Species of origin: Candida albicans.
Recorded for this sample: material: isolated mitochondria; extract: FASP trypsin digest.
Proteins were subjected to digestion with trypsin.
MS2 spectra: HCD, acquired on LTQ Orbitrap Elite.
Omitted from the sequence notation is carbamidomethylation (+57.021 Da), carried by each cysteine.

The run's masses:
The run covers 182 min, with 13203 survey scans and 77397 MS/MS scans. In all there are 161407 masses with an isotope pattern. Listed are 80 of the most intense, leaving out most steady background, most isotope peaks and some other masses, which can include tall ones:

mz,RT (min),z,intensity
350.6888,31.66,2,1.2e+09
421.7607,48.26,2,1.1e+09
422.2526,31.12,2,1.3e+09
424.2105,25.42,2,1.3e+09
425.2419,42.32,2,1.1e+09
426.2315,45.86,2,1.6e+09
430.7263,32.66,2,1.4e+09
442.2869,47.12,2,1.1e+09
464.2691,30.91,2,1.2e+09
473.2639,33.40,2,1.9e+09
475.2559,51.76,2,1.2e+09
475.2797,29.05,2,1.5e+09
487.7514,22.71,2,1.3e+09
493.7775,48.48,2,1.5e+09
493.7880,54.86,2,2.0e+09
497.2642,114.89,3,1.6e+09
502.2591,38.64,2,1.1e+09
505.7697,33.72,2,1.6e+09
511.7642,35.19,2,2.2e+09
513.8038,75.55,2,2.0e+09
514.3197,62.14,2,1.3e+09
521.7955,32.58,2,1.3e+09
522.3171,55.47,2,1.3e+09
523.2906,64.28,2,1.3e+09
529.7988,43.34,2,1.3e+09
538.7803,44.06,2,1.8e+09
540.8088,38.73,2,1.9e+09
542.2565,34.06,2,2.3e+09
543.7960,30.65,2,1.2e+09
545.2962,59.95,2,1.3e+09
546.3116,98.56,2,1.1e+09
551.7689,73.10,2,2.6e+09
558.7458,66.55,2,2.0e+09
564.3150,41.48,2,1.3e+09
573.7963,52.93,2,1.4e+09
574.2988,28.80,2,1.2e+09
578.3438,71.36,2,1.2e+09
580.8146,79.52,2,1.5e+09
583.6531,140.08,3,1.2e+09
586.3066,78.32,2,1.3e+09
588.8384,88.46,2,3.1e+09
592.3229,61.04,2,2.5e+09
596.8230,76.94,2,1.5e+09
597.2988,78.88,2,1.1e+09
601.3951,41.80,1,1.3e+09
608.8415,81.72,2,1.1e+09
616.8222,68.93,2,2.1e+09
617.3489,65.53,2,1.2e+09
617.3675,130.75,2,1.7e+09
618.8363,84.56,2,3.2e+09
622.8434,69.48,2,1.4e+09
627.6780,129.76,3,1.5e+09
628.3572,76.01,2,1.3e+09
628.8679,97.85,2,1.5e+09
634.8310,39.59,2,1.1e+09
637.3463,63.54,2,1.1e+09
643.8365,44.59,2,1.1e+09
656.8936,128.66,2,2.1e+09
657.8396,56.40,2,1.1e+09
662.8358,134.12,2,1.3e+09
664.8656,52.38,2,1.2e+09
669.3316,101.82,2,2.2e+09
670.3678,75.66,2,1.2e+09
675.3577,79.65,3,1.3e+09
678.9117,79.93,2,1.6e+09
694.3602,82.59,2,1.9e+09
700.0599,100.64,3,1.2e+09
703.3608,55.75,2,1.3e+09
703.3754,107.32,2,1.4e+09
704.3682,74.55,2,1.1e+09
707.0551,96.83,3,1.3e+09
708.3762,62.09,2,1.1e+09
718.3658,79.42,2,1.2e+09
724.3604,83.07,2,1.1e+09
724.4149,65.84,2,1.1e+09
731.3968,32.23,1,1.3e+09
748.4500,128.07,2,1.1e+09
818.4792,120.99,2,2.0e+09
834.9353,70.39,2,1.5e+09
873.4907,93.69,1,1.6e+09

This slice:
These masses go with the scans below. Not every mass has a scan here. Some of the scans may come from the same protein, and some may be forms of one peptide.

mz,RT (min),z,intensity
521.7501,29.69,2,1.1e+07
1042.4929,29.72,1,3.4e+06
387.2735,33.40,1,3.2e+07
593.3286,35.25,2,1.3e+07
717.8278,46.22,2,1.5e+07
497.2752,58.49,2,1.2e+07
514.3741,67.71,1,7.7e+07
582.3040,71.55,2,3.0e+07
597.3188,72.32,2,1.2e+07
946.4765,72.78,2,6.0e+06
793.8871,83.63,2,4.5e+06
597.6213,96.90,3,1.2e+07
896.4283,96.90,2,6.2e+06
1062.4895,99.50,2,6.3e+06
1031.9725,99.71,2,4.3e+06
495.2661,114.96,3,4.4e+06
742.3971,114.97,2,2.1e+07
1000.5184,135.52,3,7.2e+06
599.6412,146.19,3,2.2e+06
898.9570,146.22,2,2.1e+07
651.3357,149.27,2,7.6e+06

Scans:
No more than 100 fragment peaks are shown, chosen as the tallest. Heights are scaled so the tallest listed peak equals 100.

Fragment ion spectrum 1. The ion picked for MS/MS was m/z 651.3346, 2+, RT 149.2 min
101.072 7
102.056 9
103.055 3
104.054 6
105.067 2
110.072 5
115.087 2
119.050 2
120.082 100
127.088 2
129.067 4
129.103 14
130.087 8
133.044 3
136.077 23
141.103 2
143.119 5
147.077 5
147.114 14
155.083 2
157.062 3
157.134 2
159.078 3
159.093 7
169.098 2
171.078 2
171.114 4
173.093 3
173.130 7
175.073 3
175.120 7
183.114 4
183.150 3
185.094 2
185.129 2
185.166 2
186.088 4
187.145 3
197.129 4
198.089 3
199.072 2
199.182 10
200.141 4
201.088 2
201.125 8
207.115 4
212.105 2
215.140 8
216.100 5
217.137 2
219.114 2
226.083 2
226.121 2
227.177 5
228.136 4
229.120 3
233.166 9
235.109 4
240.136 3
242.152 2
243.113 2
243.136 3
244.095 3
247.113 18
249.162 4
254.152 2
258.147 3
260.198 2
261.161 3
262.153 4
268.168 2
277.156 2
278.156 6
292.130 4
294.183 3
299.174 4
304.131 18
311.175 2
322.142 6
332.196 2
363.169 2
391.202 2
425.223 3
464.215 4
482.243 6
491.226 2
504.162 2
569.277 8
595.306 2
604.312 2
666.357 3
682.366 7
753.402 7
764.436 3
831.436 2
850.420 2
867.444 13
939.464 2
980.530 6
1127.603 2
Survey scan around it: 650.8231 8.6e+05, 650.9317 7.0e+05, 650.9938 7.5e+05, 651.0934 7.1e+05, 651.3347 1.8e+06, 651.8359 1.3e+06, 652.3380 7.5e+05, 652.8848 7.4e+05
Putative peptide: SSFLNALSGFMK [0.99]
Fragment matches:
* 147.11 = y1
* 278.16 = y2
* 425.22 = y3
* 482.24 = y4
* 569.28 = y5
* 682.37 = y6
* 753.40 = y7
* 867.44 = y8
* 980.53 = y9
* 1127.60 = y10
* 175.07 = b2
* 322.14 = b3
* 129.10 = y1-H2O
* 130.09 = y1-NH3
* 850.42 = y8-NH3
* 157.06 = b2-H2O
* 304.13 = b3-H2O
* 147.08 = a2
* 157.13 = int AL-CO
* 173.13 = int LS-CO
* 183.11 = int LS-H2O
* 185.13 = int AL
* 186.09 = int NA
* 200.14 = int LN-CO
* 201.13 = int LS
* 207.12 = int SF-CO
* 228.14 = int LN
* 233.17 = int FL-CO
* 235.11 = int SF
* 240.14 = int LSG-H2O
* 258.15 = int LSG
* 261.16 = int FL
* 292.13 = int SGF
* 299.17 = int LNA
* 104.05 = immonium M
* 120.08 = immonium F

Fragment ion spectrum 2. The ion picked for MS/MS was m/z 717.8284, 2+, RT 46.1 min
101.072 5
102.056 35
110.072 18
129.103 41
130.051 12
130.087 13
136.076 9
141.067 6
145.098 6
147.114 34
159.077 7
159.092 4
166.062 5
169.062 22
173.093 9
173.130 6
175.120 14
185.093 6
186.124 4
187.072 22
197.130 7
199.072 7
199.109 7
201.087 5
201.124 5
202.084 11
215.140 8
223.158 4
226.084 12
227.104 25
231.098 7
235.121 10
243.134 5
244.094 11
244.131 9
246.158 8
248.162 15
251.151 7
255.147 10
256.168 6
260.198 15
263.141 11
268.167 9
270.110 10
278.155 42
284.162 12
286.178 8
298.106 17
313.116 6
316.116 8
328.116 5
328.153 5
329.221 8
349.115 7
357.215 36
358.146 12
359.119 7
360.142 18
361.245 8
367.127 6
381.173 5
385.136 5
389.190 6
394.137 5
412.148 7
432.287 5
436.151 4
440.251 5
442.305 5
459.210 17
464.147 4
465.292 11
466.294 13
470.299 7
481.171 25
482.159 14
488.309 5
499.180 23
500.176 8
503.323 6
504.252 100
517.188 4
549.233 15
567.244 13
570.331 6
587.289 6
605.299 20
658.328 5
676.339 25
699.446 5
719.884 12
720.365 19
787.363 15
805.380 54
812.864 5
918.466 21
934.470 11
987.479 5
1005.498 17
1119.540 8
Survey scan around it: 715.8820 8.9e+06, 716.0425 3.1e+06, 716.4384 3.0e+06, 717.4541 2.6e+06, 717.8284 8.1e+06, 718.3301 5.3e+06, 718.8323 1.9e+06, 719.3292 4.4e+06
Putative peptide: EGENSIEATPEMK [0.99]
Fragment matches:
* 147.11 = y1
* 278.16 = y2
* 504.25 = y4
* 605.30 = y5
* 676.34 = y6
* 805.38 = y7
* 918.47 = y8
* 1005.50 = y9
* 1119.54 = y10
* 187.07 = b2
* 316.12 = b3
* 517.19 = b5
* 129.10 = y1-H2O
* 130.09 = y1-NH3
* 389.19 = y3-H2O
* 587.29 = y5-H2O
* 658.33 = y6-H2O
* 787.36 = y7-H2O
* 987.48 = y9-H2O
* 169.06 = b2-H2O
* 298.11 = b3-H2O
* 412.15 = b4-H2O
* 499.18 = b5-H2O
* 102.06 = a1
* 159.08 = a2
* 145.10 = int AT-CO
* 173.09 = int AT
* 173.13 = int SI-CO
* 199.11 = int TP
* 201.09 = int EA
* 201.12 = int SI
* 202.08 = int NS
* 215.14 = int IE-CO
* 226.08 = int EN-H2O
* 227.10 = int PE
* 243.13 = int IE
* 244.09 = int EN
* 328.15 = int TPE
* 358.15 = int PEM

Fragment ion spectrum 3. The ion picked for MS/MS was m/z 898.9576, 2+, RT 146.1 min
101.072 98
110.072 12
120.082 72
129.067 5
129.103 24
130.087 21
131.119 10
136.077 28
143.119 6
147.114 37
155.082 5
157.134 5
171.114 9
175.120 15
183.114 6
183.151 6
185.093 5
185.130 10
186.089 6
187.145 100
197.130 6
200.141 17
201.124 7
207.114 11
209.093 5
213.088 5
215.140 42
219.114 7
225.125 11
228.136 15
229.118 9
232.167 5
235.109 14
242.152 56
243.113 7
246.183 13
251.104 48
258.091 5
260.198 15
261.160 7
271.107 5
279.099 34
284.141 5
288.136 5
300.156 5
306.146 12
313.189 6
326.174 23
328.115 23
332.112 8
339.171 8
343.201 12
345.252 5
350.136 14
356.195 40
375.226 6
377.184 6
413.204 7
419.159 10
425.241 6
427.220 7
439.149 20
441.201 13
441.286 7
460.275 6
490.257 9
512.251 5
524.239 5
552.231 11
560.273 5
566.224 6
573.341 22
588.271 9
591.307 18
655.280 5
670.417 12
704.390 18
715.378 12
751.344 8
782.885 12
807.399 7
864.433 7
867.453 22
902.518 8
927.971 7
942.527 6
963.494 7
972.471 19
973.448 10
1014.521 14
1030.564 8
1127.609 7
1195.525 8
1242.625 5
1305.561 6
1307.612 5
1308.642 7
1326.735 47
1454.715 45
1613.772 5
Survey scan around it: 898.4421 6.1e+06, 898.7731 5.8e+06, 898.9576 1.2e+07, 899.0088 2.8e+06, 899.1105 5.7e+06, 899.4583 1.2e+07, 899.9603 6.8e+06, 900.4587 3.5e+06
Putative peptide: TLQPDDLFYLTDDIK [0.99]
Fragment matches:
* 147.11 = y1
* 260.20 = y2
* 375.23 = y3
* 490.26 = y4
* 591.31 = y5
* 704.39 = y6
* 867.45 = y7
* 1014.52 = y8
* 1127.61 = y9
* 1242.63 = y10
* 1454.72 = y12
* 215.14 = b2
* 343.20 = b3
* 129.10 = y1-H2O
* 130.09 = y1-NH3
* 782.89 = y13-H2O^2
* 197.13 = b2-H2O
* 326.17 = b3-NH3
* 187.15 = a2
* 328.12 = int PDD
* 332.11 = int TDD
* 441.20 = int PDDL
* 588.27 = int PDDLF
* 101.07 = immonium Q
* 120.08 = immonium F
* 136.08 = immonium Y

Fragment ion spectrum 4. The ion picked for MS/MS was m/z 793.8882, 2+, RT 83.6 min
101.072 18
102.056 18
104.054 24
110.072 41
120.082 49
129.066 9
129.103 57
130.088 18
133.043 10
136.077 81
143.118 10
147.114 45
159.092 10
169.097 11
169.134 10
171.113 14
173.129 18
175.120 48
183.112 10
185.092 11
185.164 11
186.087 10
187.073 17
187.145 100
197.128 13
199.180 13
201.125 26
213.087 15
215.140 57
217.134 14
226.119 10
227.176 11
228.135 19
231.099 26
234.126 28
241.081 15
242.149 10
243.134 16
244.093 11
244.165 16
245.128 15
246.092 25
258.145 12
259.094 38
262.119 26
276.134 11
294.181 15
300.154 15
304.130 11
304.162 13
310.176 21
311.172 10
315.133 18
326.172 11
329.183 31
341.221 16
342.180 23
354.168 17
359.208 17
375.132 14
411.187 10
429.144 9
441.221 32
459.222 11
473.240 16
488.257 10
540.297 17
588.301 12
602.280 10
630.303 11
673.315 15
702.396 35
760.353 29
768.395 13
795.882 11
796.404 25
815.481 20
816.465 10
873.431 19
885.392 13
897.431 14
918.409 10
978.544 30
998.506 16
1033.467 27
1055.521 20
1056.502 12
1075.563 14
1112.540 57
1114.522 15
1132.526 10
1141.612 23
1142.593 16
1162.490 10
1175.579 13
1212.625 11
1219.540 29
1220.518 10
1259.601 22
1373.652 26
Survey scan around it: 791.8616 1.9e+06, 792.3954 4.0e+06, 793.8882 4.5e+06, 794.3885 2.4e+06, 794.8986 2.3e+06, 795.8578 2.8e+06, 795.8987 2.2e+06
Putative peptide: MNEAYYITIANQR [0.99]
Fragment matches:
* 175.12 = y1
* 488.26 = y4
* 702.40 = y6
* 815.48 = y7
* 978.54 = y8
* 1141.61 = y9
* 246.09 = b2
* 375.13 = b3
* 885.39 = b7
* 429.14 = b4-NH3
* 101.07 = immonium Q
* 102.06 = immonium E
* 104.05 = immonium M
* 136.08 = immonium Y
Probably co-isolated: TINFGGTEEVVHER (2+, m/z 794.39): b2 215.14, y2 304.16, b3 329.18, y3 441.22, y9 1055.52, y10 1112.54, y12 1373.65

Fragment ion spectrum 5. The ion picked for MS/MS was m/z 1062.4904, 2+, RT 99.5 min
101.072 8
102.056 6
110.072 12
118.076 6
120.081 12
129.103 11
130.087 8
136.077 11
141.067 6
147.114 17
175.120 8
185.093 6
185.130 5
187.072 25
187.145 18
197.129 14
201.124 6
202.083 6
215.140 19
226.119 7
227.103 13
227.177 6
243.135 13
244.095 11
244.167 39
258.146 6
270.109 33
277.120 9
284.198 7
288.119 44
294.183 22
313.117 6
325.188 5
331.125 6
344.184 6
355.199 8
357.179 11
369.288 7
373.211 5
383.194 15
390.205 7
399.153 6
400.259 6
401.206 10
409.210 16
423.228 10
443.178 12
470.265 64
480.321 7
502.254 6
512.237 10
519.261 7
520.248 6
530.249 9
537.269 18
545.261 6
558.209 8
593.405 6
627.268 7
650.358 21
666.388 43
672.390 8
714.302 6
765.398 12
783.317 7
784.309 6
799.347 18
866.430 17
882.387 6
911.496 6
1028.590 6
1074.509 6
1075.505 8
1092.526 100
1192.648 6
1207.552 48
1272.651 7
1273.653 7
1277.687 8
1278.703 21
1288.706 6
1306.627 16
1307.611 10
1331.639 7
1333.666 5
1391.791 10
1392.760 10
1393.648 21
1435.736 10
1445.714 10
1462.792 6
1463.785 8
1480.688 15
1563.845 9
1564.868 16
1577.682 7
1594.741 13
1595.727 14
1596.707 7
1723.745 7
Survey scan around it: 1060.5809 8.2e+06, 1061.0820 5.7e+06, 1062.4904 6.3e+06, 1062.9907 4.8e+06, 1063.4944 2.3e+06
Putative peptide: GETLENSSVDPETDLQDFK [0.98]
Fragment matches:
* 147.11 = y1
* 294.18 = y2
* 409.21 = y3
* 537.27 = y4
* 650.36 = y5
* 866.43 = y7
* 1092.53 = y9
* 1207.55 = y10
* 1306.63 = y11
* 1393.65 = y12
* 1480.69 = y13
* 1594.74 = y14
* 187.07 = b2
* 288.12 = b3
* 401.21 = b4
* 530.25 = b5
* 129.10 = y1-H2O
* 130.09 = y1-NH3
* 519.26 = y4-H2O
* 520.25 = y4-NH3
* 1074.51 = y9-H2O
* 1075.51 = y9-NH3
* 270.11 = b3-H2O
* 383.19 = b4-H2O
* 512.24 = b5-H2O
* 627.27 = b6-NH3
* 714.30 = b7-NH3
* 373.21 = a4
* 502.25 = a5
* 187.15 = int TL-CO
* 197.13 = int TL-H2O
* 202.08 = int NS
* 215.14 = int TL
* 227.10 = int PE
* 243.14 = int LE
* 244.10 = int EN
* 313.12 = int ENS-H2O
* 331.13 = int ENS
* 344.18 = int ETL
* 357.18 = int LEN
* 443.18 = int DPET
* 101.07 = immonium Q
* 102.06 = immonium E
* 120.08 = immonium F

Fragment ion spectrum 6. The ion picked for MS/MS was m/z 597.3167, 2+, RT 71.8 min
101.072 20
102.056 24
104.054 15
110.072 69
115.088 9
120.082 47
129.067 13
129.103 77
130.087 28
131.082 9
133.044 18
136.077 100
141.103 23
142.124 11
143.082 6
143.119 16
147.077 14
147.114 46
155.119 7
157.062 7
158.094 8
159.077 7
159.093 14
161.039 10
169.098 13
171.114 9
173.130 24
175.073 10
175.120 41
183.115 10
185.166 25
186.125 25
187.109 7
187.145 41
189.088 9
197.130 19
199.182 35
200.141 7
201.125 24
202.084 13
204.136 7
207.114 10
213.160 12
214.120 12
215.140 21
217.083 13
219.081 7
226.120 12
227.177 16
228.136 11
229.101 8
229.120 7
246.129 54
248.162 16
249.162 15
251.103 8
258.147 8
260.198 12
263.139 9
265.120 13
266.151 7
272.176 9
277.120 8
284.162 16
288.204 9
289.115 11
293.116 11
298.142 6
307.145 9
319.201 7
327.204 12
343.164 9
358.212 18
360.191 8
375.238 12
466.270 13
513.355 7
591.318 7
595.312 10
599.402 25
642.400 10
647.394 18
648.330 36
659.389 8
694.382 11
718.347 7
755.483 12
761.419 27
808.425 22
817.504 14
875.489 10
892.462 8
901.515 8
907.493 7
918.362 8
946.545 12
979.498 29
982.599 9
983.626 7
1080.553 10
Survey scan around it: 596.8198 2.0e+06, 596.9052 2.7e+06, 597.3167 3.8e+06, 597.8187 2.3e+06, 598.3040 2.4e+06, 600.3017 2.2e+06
Putative peptide: ITSMLGTDLSR [0.99]
Fragment matches:
* 175.12 = y1
* 375.24 = y3
* 591.32 = y5
* 648.33 = y6
* 761.42 = y7
* 892.46 = y8
* 979.50 = y9
* 1080.55 = y10
* 215.14 = b2
* 158.09 = y1-NH3
* 358.21 = y3-NH3
* 197.13 = b2-H2O
* 284.16 = b3-H2O
* 187.15 = a2
* 104.05 = immonium M
Probably co-isolated: VLNLLEKPIR (2+, m/z 597.89): b2 213.16, y2 288.20, b3 327.20, y4 513.36, y5 642.40, y6 755.48

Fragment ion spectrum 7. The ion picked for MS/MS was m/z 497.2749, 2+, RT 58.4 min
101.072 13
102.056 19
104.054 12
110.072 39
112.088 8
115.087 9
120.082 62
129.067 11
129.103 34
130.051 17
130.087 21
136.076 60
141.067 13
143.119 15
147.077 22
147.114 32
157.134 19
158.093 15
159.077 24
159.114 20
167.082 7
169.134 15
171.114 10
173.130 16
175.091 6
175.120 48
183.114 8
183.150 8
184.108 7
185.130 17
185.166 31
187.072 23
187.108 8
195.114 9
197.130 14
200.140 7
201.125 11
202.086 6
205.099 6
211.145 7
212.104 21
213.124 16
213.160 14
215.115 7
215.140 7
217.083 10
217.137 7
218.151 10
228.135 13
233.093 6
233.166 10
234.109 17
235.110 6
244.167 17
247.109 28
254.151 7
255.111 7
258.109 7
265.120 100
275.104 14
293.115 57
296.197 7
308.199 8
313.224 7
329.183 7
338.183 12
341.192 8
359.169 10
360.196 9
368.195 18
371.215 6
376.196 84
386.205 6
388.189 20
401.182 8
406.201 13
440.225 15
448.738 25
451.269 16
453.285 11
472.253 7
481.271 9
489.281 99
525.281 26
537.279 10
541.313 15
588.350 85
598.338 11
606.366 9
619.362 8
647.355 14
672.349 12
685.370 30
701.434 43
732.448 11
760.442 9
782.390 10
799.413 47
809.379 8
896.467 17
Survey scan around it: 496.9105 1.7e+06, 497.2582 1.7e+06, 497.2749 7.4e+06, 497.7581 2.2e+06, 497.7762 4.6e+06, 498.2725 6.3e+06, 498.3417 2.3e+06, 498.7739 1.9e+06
Putative peptide: EYIVLGSGR [0.99]
Fragment matches:
* 175.12 = y1
* 376.20 = y4
* 489.28 = y5
* 588.35 = y6
* 701.43 = y7
* 293.12 = b2
* 406.20 = b3
* 158.09 = y1-NH3
* 215.12 = y2-NH3
* 359.17 = y4-NH3
* 472.25 = y5-NH3
* 275.10 = b2-H2O
* 388.19 = b3-H2O
* 102.06 = a1
* 265.12 = a2
* 112.09 = immonium R-NH3
* 136.08 = immonium Y
Probably co-isolated: VPNSFIYR (2+, m/z 498.27): b2 197.13, y2 338.18, y3 451.27, y4 598.34, y5 685.37, y6 799.41, y7 896.47

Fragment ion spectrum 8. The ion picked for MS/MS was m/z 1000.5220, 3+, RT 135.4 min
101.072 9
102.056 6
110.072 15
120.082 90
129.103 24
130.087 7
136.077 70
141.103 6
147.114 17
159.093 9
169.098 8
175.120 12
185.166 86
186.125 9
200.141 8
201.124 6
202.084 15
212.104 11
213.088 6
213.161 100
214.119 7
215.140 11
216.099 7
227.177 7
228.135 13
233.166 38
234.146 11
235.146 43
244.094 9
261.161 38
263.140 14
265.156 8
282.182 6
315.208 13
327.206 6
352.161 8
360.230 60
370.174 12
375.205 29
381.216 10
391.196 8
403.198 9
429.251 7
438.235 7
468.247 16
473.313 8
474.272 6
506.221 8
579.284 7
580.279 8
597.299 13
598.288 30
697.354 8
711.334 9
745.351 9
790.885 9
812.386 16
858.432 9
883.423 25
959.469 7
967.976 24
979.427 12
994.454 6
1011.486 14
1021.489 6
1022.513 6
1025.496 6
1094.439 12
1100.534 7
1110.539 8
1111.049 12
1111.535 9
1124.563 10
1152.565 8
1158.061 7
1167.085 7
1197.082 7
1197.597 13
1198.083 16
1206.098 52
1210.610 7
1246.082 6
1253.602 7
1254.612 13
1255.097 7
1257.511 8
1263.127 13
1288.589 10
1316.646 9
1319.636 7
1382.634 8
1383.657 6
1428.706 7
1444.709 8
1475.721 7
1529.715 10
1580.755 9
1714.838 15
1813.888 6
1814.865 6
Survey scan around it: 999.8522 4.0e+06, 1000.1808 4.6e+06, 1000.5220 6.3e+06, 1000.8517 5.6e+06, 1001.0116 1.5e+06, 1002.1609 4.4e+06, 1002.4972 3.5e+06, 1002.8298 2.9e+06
Putative peptide: VIFLNPNGTIDVGKFEELQATNESFSK via the M+2 peak [0.98]
Fragment matches:
* 147.11 = y1
* 234.15 = y2
* 381.22 = y3
* 468.25 = y4
* 597.30 = y5
* 711.33 = y6
* 812.39 = y7
* 883.42 = y8
* 1011.49 = y9
* 1124.56 = y10
* 1253.60 = y11
* 1382.63 = y12
* 1529.72 = y13
* 1714.84 = y15
* 1813.89 = y16
* 1021.49 = y18^2
* 1100.53 = y20^2
* 1206.10 = y22^2
* 1263.13 = y23^2
* 1319.64 = y24^2
* 213.16 = b2
* 360.23 = b3
* 473.31 = b4
* 129.10 = y1-H2O
* 130.09 = y1-NH3
* 579.28 = y5-H2O
* 994.45 = y9-NH3
* 1197.08 = y22-H2O^2
* 1197.60 = y22-NH3^2
* 1254.61 = y23-NH3^2
* 185.17 = a2
* 186.13 = int GK
* 200.14 = int LN-CO
* 212.10 = int NP
* 215.14 = int TI
* 216.10 = int TN
* 228.14 = int LN
* 233.17 = int IF-CO
* 244.09 = int NE
* 261.16 = int IF
* 370.17 = int PNGT
* 375.21 = int FLN
* 598.29 = int PNGTID
* 101.07 = immonium Q
* 102.06 = immonium E
* 120.08 = immonium F

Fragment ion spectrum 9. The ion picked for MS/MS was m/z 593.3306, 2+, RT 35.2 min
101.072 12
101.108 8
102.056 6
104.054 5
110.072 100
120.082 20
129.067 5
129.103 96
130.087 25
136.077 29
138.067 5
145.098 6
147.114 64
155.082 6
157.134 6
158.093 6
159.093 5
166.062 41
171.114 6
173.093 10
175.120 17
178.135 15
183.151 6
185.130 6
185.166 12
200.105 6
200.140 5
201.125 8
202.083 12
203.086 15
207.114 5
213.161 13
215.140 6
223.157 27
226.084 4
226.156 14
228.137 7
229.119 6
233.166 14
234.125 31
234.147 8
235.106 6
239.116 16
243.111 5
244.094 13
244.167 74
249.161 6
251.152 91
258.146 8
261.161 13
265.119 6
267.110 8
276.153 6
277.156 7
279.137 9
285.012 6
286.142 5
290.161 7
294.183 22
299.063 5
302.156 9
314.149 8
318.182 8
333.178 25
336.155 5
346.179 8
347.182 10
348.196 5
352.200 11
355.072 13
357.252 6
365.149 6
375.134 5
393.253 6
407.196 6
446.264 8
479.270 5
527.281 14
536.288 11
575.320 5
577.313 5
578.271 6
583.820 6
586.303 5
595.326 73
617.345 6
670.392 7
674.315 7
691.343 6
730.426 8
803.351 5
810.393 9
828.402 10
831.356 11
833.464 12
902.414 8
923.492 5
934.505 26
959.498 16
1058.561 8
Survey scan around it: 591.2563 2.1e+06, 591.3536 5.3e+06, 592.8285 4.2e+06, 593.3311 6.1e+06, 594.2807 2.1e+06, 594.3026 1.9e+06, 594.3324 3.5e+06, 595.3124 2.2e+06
Putative peptide: LHTYAQNLPK via the M+1 peak [0.99]
Fragment matches:
* 147.11 = y1
* 244.17 = y2
* 357.25 = y3
* 670.39 = y6
* 833.46 = y7
* 934.51 = y8
* 536.29 = y9^2
* 251.15 = b2
* 352.20 = b3
* 586.30 = b5
* 828.40 = b7
* 129.10 = y1-H2O
* 130.09 = y1-NH3
* 226.16 = y2-H2O
* 527.28 = y9-H2O^2
* 810.39 = b7-H2O
* 223.16 = a2
* 583.82 = prec-H2O^2
* 314.15 = int AQN
* 336.16 = int TYA
* 101.07 = immonium Q
* 101.11 = immonium K
* 110.07 = immonium H
* 136.08 = immonium Y

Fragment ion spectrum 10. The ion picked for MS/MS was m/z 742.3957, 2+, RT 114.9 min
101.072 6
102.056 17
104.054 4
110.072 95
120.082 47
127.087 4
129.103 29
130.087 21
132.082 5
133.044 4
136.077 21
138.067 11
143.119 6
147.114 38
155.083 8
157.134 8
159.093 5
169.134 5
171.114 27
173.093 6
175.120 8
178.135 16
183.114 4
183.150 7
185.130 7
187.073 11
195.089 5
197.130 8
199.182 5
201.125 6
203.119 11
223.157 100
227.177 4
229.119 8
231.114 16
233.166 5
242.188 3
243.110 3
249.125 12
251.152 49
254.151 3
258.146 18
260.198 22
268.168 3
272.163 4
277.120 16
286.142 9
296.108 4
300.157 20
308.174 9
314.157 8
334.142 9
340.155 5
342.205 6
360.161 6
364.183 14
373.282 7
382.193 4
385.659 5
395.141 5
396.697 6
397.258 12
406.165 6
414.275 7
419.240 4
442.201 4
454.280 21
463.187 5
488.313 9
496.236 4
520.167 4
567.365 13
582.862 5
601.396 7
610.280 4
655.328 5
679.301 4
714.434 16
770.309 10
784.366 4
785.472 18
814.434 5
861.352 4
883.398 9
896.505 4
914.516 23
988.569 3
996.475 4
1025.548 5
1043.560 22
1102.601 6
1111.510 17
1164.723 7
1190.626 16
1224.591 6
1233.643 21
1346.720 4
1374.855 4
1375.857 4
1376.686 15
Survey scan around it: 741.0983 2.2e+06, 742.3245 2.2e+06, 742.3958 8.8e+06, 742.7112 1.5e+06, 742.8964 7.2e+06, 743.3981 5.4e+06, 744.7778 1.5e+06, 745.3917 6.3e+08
Putative peptide: HIMNNCILDLLK [0.99]
Fragment matches:
* 147.11 = y1
* 260.20 = y2
* 373.28 = y3
* 488.31 = y4
* 601.40 = y5
* 1102.60 = y9
* 1233.64 = y10
* 1346.72 = y11
* 251.15 = b2
* 382.19 = b3
* 496.24 = b4
* 610.28 = b5
* 770.31 = b6
* 385.66 = b6^2
* 883.40 = b7
* 442.20 = b7^2
* 996.48 = b8
* 1111.51 = b9
* 1224.59 = b10
* 129.10 = y1-H2O
* 130.09 = y1-NH3
* 242.19 = y2-H2O
* 364.18 = b3-H2O
* 223.16 = a2
* 342.21 = int ILD
* 520.17 = int MNNC
* 104.05 = immonium M
* 110.07 = immonium H
* 133.04 = immonium C(cam)

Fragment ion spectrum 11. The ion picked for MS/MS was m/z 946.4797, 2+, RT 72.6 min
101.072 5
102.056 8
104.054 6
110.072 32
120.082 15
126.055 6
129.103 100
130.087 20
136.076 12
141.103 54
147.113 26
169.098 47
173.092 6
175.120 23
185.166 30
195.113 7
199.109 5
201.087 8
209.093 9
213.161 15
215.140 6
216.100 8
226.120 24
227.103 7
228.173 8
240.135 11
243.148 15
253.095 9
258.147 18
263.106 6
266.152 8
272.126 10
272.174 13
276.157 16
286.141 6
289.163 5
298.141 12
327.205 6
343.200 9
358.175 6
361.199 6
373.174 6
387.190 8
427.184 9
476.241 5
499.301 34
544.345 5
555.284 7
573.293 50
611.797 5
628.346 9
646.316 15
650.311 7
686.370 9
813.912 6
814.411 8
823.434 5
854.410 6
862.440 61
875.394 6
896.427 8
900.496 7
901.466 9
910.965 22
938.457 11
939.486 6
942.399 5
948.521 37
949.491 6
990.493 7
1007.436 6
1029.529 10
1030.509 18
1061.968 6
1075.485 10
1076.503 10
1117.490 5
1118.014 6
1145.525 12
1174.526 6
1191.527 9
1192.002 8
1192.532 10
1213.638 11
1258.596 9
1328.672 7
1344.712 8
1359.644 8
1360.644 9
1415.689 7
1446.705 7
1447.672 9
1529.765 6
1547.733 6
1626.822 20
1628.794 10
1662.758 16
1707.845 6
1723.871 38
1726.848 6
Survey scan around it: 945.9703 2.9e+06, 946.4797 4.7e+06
Putative peptide: APPPNSDALENQELLQR [0.99]
Fragment matches:
* 175.12 = y1
* 900.50 = y7
* 1029.53 = y8
* 1529.77 = y13
* 1626.82 = y14
* 813.91 = y14^2
* 1723.87 = y15
* 862.44 = y15^2
* 910.97 = y16^2
* 169.10 = b2
* 266.15 = b3
* 141.10 = a2
* 387.19 = int SDAL
* 101.07 = immonium Q
* 102.06 = immonium E
* 814.41 = y14^2 M+1
Probably co-isolated: VKDTSTLDECLEPLGGR (2+, m/z 945.47): b2 228.17, y3 289.16, b3 343.20, y5 499.30, y6 628.35, y8 901.47, y9 1030.51, y10 1145.53, y13 1446.71

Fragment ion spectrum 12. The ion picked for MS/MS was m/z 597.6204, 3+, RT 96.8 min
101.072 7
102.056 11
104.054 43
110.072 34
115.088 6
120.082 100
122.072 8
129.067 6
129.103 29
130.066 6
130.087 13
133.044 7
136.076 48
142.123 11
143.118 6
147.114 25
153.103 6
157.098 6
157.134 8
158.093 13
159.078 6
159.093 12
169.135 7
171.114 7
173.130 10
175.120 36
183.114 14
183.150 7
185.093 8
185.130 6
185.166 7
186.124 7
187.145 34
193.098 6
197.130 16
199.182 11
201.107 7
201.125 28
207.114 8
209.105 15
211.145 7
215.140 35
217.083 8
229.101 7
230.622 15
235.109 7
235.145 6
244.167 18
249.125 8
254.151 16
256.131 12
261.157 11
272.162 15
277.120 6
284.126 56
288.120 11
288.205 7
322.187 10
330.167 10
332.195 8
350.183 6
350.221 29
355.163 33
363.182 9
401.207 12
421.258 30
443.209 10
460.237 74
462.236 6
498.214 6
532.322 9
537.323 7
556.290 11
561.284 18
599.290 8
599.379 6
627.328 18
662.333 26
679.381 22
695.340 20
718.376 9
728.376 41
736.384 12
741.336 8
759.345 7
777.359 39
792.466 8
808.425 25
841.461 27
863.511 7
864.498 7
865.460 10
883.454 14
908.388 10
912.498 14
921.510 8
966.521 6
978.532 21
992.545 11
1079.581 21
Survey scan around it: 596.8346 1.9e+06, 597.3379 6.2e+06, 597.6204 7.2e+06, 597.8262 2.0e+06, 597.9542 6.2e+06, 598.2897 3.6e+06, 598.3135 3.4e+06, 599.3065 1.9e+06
Putative peptide: VLHAPMSFMDTTPMGR [0.99]
Fragment matches:
* 175.12 = y1
* 363.18 = y3
* 460.24 = y4
* 230.62 = y4^2
* 561.28 = y5
* 662.33 = y6
* 777.36 = y7
* 350.22 = b3
* 421.26 = b4
* 736.38 = b7
* 883.45 = b8
* 158.09 = y1-NH3
* 443.21 = y4-NH3
* 759.35 = y7-H2O
* 718.38 = b7-H2O
* 185.17 = a2
* 322.19 = int LHA
* 104.05 = immonium M
* 110.07 = immonium H
* 120.08 = immonium F
Probably co-isolated: ITDAIFSLANK (2+, m/z 596.84): y1 147.11, b2 215.14, y2 261.16, b3 330.17, y3 332.20, b4 401.21, y6 679.38, y7 792.47, y9 978.53, y10 1079.58

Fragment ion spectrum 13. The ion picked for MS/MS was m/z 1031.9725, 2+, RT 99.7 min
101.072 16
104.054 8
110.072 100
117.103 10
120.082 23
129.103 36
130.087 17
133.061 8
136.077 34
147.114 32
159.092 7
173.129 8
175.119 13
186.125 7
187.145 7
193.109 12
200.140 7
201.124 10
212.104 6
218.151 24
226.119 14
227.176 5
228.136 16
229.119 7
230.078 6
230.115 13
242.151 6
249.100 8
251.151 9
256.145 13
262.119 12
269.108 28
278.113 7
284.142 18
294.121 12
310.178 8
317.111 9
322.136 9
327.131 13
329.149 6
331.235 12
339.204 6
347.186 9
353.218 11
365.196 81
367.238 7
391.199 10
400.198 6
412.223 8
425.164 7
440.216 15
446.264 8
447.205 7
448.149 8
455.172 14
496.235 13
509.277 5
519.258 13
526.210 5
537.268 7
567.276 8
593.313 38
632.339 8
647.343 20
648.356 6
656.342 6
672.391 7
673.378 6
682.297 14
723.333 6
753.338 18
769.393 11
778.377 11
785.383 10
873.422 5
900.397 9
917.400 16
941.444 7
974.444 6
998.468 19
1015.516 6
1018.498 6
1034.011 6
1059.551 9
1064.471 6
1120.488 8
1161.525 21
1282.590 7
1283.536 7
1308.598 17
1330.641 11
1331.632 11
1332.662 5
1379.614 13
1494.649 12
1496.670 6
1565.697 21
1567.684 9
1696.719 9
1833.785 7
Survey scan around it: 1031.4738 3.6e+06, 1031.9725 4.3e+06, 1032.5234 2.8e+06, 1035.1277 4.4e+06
Putative peptide: VQHMADAFYGYMSNDIAK via the M+2 peak [0.99]
Fragment matches:
* 147.11 = y1
* 218.15 = y2
* 331.24 = y3
* 446.26 = y4
* 647.34 = y6
* 778.38 = y7
* 941.44 = y8
* 998.47 = y9
* 1161.53 = y10
* 1308.60 = y11
* 1379.61 = y12
* 1494.65 = y13
* 1565.70 = y14
* 1696.72 = y15
* 1833.79 = y16
* 917.40 = y16^2
* 228.14 = b2
* 365.20 = b3
* 496.24 = b4
* 567.28 = b5
* 682.30 = b6
* 753.34 = b7
* 900.40 = b8
* 1120.49 = b10
* 1283.54 = b11
* 129.10 = y1-H2O
* 130.09 = y1-NH3
* 201.12 = y2-NH3
* 347.19 = b3-H2O
* 200.14 = a2
* 229.12 = int DI
* 230.08 = int ND
* 269.11 = int HM
* 317.11 = int SND
* 448.15 = int MSND
* 455.17 = int HMAD
* 101.07 = immonium Q
* 104.05 = immonium M
* 110.07 = immonium H
* 120.08 = immonium F
* 136.08 = immonium Y

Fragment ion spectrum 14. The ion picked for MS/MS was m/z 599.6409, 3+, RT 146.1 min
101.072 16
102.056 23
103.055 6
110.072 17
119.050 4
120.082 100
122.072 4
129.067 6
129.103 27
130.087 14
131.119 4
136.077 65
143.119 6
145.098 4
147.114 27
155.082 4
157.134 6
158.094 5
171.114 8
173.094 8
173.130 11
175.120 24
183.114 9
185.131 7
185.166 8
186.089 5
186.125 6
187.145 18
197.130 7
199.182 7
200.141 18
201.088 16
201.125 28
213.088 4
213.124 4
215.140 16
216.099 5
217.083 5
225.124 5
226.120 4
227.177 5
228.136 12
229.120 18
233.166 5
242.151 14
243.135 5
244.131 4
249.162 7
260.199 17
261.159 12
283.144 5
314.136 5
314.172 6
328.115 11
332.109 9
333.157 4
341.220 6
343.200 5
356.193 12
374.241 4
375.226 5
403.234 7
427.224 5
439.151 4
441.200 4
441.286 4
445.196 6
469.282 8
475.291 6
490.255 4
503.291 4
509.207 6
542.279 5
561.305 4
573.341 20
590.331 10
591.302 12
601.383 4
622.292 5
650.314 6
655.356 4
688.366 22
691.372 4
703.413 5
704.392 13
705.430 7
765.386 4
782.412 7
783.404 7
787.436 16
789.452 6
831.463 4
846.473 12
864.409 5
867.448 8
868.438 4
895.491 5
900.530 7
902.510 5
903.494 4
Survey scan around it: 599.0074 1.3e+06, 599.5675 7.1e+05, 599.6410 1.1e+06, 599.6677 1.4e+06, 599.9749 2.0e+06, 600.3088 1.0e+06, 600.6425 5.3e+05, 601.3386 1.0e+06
Same neutral mass as scan 3, at another charge and at about the same time. Shared peaks include scan 3's b3, y1, y2, y3, y4, y5, y6 and y7.
Putative peptide: TLQPDDLFYLTDDIK [0.99]
Fragment matches:
* 147.11 = y1
* 260.20 = y2
* 375.23 = y3
* 490.26 = y4
* 591.30 = y5
* 704.39 = y6
* 867.45 = y7
* 215.14 = b2
* 343.20 = b3
* 129.10 = y1-H2O
* 130.09 = y1-NH3
* 197.13 = b2-H2O
* 765.39 = b7-H2O
* 187.15 = a2
* 328.12 = int PDD
* 332.11 = int TDD
* 441.20 = int PDDL
* 445.20 = int LTDD
* 101.07 = immonium Q
* 120.08 = immonium F
* 136.08 = immonium Y
Probably co-isolated: LQNIPSEILVDGILDR (3+, m/z 599.01): y1 175.12, b2 242.15, b3 356.19, y3 403.23, b4 469.28, y5 573.34, y6 688.37, b7 782.41, y7 787.44, b8 895.49

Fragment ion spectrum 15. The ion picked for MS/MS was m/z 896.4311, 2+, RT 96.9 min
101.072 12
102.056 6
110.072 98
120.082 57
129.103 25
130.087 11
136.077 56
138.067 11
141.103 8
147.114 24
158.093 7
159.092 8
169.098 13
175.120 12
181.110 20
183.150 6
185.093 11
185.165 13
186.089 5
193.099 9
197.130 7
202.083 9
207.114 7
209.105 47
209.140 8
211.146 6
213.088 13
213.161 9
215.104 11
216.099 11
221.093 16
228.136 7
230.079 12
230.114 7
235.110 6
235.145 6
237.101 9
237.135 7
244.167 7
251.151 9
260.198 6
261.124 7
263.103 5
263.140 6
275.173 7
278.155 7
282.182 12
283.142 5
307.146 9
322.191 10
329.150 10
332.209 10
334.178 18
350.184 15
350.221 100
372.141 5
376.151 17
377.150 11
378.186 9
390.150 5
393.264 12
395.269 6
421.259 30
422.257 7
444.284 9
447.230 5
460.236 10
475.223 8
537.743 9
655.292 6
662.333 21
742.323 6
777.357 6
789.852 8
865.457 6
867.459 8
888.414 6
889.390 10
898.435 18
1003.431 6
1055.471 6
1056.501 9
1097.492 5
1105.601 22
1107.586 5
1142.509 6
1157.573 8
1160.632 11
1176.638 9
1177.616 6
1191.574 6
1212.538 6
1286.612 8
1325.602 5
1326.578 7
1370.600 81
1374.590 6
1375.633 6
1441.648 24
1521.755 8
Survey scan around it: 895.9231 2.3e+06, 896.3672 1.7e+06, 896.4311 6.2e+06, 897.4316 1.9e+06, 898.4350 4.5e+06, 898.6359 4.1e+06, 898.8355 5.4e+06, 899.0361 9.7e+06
Putative peptide: VLHAPMSFMDTTPMGR via the M+1 peak [0.99]
Fragment matches:
* 175.12 = y1
* 460.24 = y4
* 662.33 = y6
* 777.36 = y7
* 1055.47 = y9
* 1142.51 = y10
* 1370.60 = y12
* 1441.65 = y13
* 789.85 = y14^2
* 213.16 = b2
* 350.22 = b3
* 421.26 = b4
* 158.09 = y1-NH3
* 332.21 = b3-H2O
* 185.17 = a2
* 393.26 = a4
* 322.19 = int LHA
* 110.07 = immonium H
* 120.08 = immonium F

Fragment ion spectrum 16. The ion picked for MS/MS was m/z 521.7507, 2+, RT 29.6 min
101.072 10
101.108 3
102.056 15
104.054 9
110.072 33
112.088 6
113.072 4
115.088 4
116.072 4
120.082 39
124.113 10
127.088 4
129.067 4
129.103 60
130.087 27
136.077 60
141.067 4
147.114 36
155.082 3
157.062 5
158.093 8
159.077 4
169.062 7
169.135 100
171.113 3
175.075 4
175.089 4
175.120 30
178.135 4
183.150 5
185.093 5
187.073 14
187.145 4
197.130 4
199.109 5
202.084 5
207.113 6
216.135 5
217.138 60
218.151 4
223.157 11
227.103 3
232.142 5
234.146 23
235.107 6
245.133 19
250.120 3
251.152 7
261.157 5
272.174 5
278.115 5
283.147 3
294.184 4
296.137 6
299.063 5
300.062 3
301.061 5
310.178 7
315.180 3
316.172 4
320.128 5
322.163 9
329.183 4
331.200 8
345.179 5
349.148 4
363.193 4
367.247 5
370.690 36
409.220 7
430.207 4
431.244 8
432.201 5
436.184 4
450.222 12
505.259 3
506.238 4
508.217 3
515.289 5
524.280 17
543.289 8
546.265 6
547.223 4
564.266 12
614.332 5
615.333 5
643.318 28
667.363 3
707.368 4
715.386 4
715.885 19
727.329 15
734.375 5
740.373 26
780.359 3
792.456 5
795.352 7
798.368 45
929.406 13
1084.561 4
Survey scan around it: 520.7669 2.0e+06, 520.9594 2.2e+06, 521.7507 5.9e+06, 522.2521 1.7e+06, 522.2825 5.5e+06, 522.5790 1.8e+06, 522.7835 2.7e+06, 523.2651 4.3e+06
Putative peptide: LMAYNSESK [0.99]
Fragment matches:
* 147.11 = y1
* 234.15 = y2
* 363.19 = y3
* 450.22 = y4
* 564.27 = y5
* 727.33 = y6
* 798.37 = y7
* 929.41 = y8
* 245.13 = b2
* 316.17 = b3
* 129.10 = y1-H2O
* 130.09 = y1-NH3
* 216.14 = y2-H2O
* 345.18 = y3-H2O
* 780.36 = y7-H2O
* 217.14 = a2
* 436.18 = int AYNS
* 101.11 = immonium K
* 102.06 = immonium E
* 104.05 = immonium M
* 136.08 = immonium Y

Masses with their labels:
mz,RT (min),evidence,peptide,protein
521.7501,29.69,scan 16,LMAYNSESK,YOR1
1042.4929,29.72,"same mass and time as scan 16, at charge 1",LMAYNSESK,YOR1
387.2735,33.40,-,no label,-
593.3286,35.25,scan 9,LHTYAQNLPK via the M+1 peak,YOR1
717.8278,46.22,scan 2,EGENSIEATPEMK,YOR1
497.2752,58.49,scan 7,EYIVLGSGR,YOR1
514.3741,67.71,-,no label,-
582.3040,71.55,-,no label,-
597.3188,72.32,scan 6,ITSMLGTDLSR,YOR1
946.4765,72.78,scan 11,APPPNSDALENQELLQR,YOR1
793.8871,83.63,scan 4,MNEAYYITIANQR,YOR1
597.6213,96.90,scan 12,VLHAPMSFMDTTPMGR,YOR1
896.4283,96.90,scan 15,VLHAPMSFMDTTPMGR via the M+1 peak,YOR1
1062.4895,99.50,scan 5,GETLENSSVDPETDLQDFK,YOR1
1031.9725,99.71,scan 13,VQHMADAFYGYMSNDIAK via the M+2 peak,YOR1
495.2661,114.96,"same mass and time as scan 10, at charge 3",HIMNNCILDLLK,YOR1
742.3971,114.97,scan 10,HIMNNCILDLLK,YOR1
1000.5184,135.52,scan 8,VIFLNPNGTIDVGKFEELQATNESFSK via the M+2 peak,YOR1
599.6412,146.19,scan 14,TLQPDDLFYLTDDIK,YOR1
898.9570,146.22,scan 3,TLQPDDLFYLTDDIK,YOR1
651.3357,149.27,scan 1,SSFLNALSGFMK,YOR1

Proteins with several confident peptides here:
- Scans 1, 2, 3, 4, 5, 6, 7, 8, 9, 10, 11, 12, 13, 14, 15 and 16: 14 peptides of ATP-binding cassette transporter (YOR1, A0A1D8PIM2). These scans cover residues 2-18, 70-102, 116-134, 254-264, 457-469, 591-602, 710-721, 741-776, 865-873, 957-972, 1086-1098 and 1165-1174 of its 1488 residues.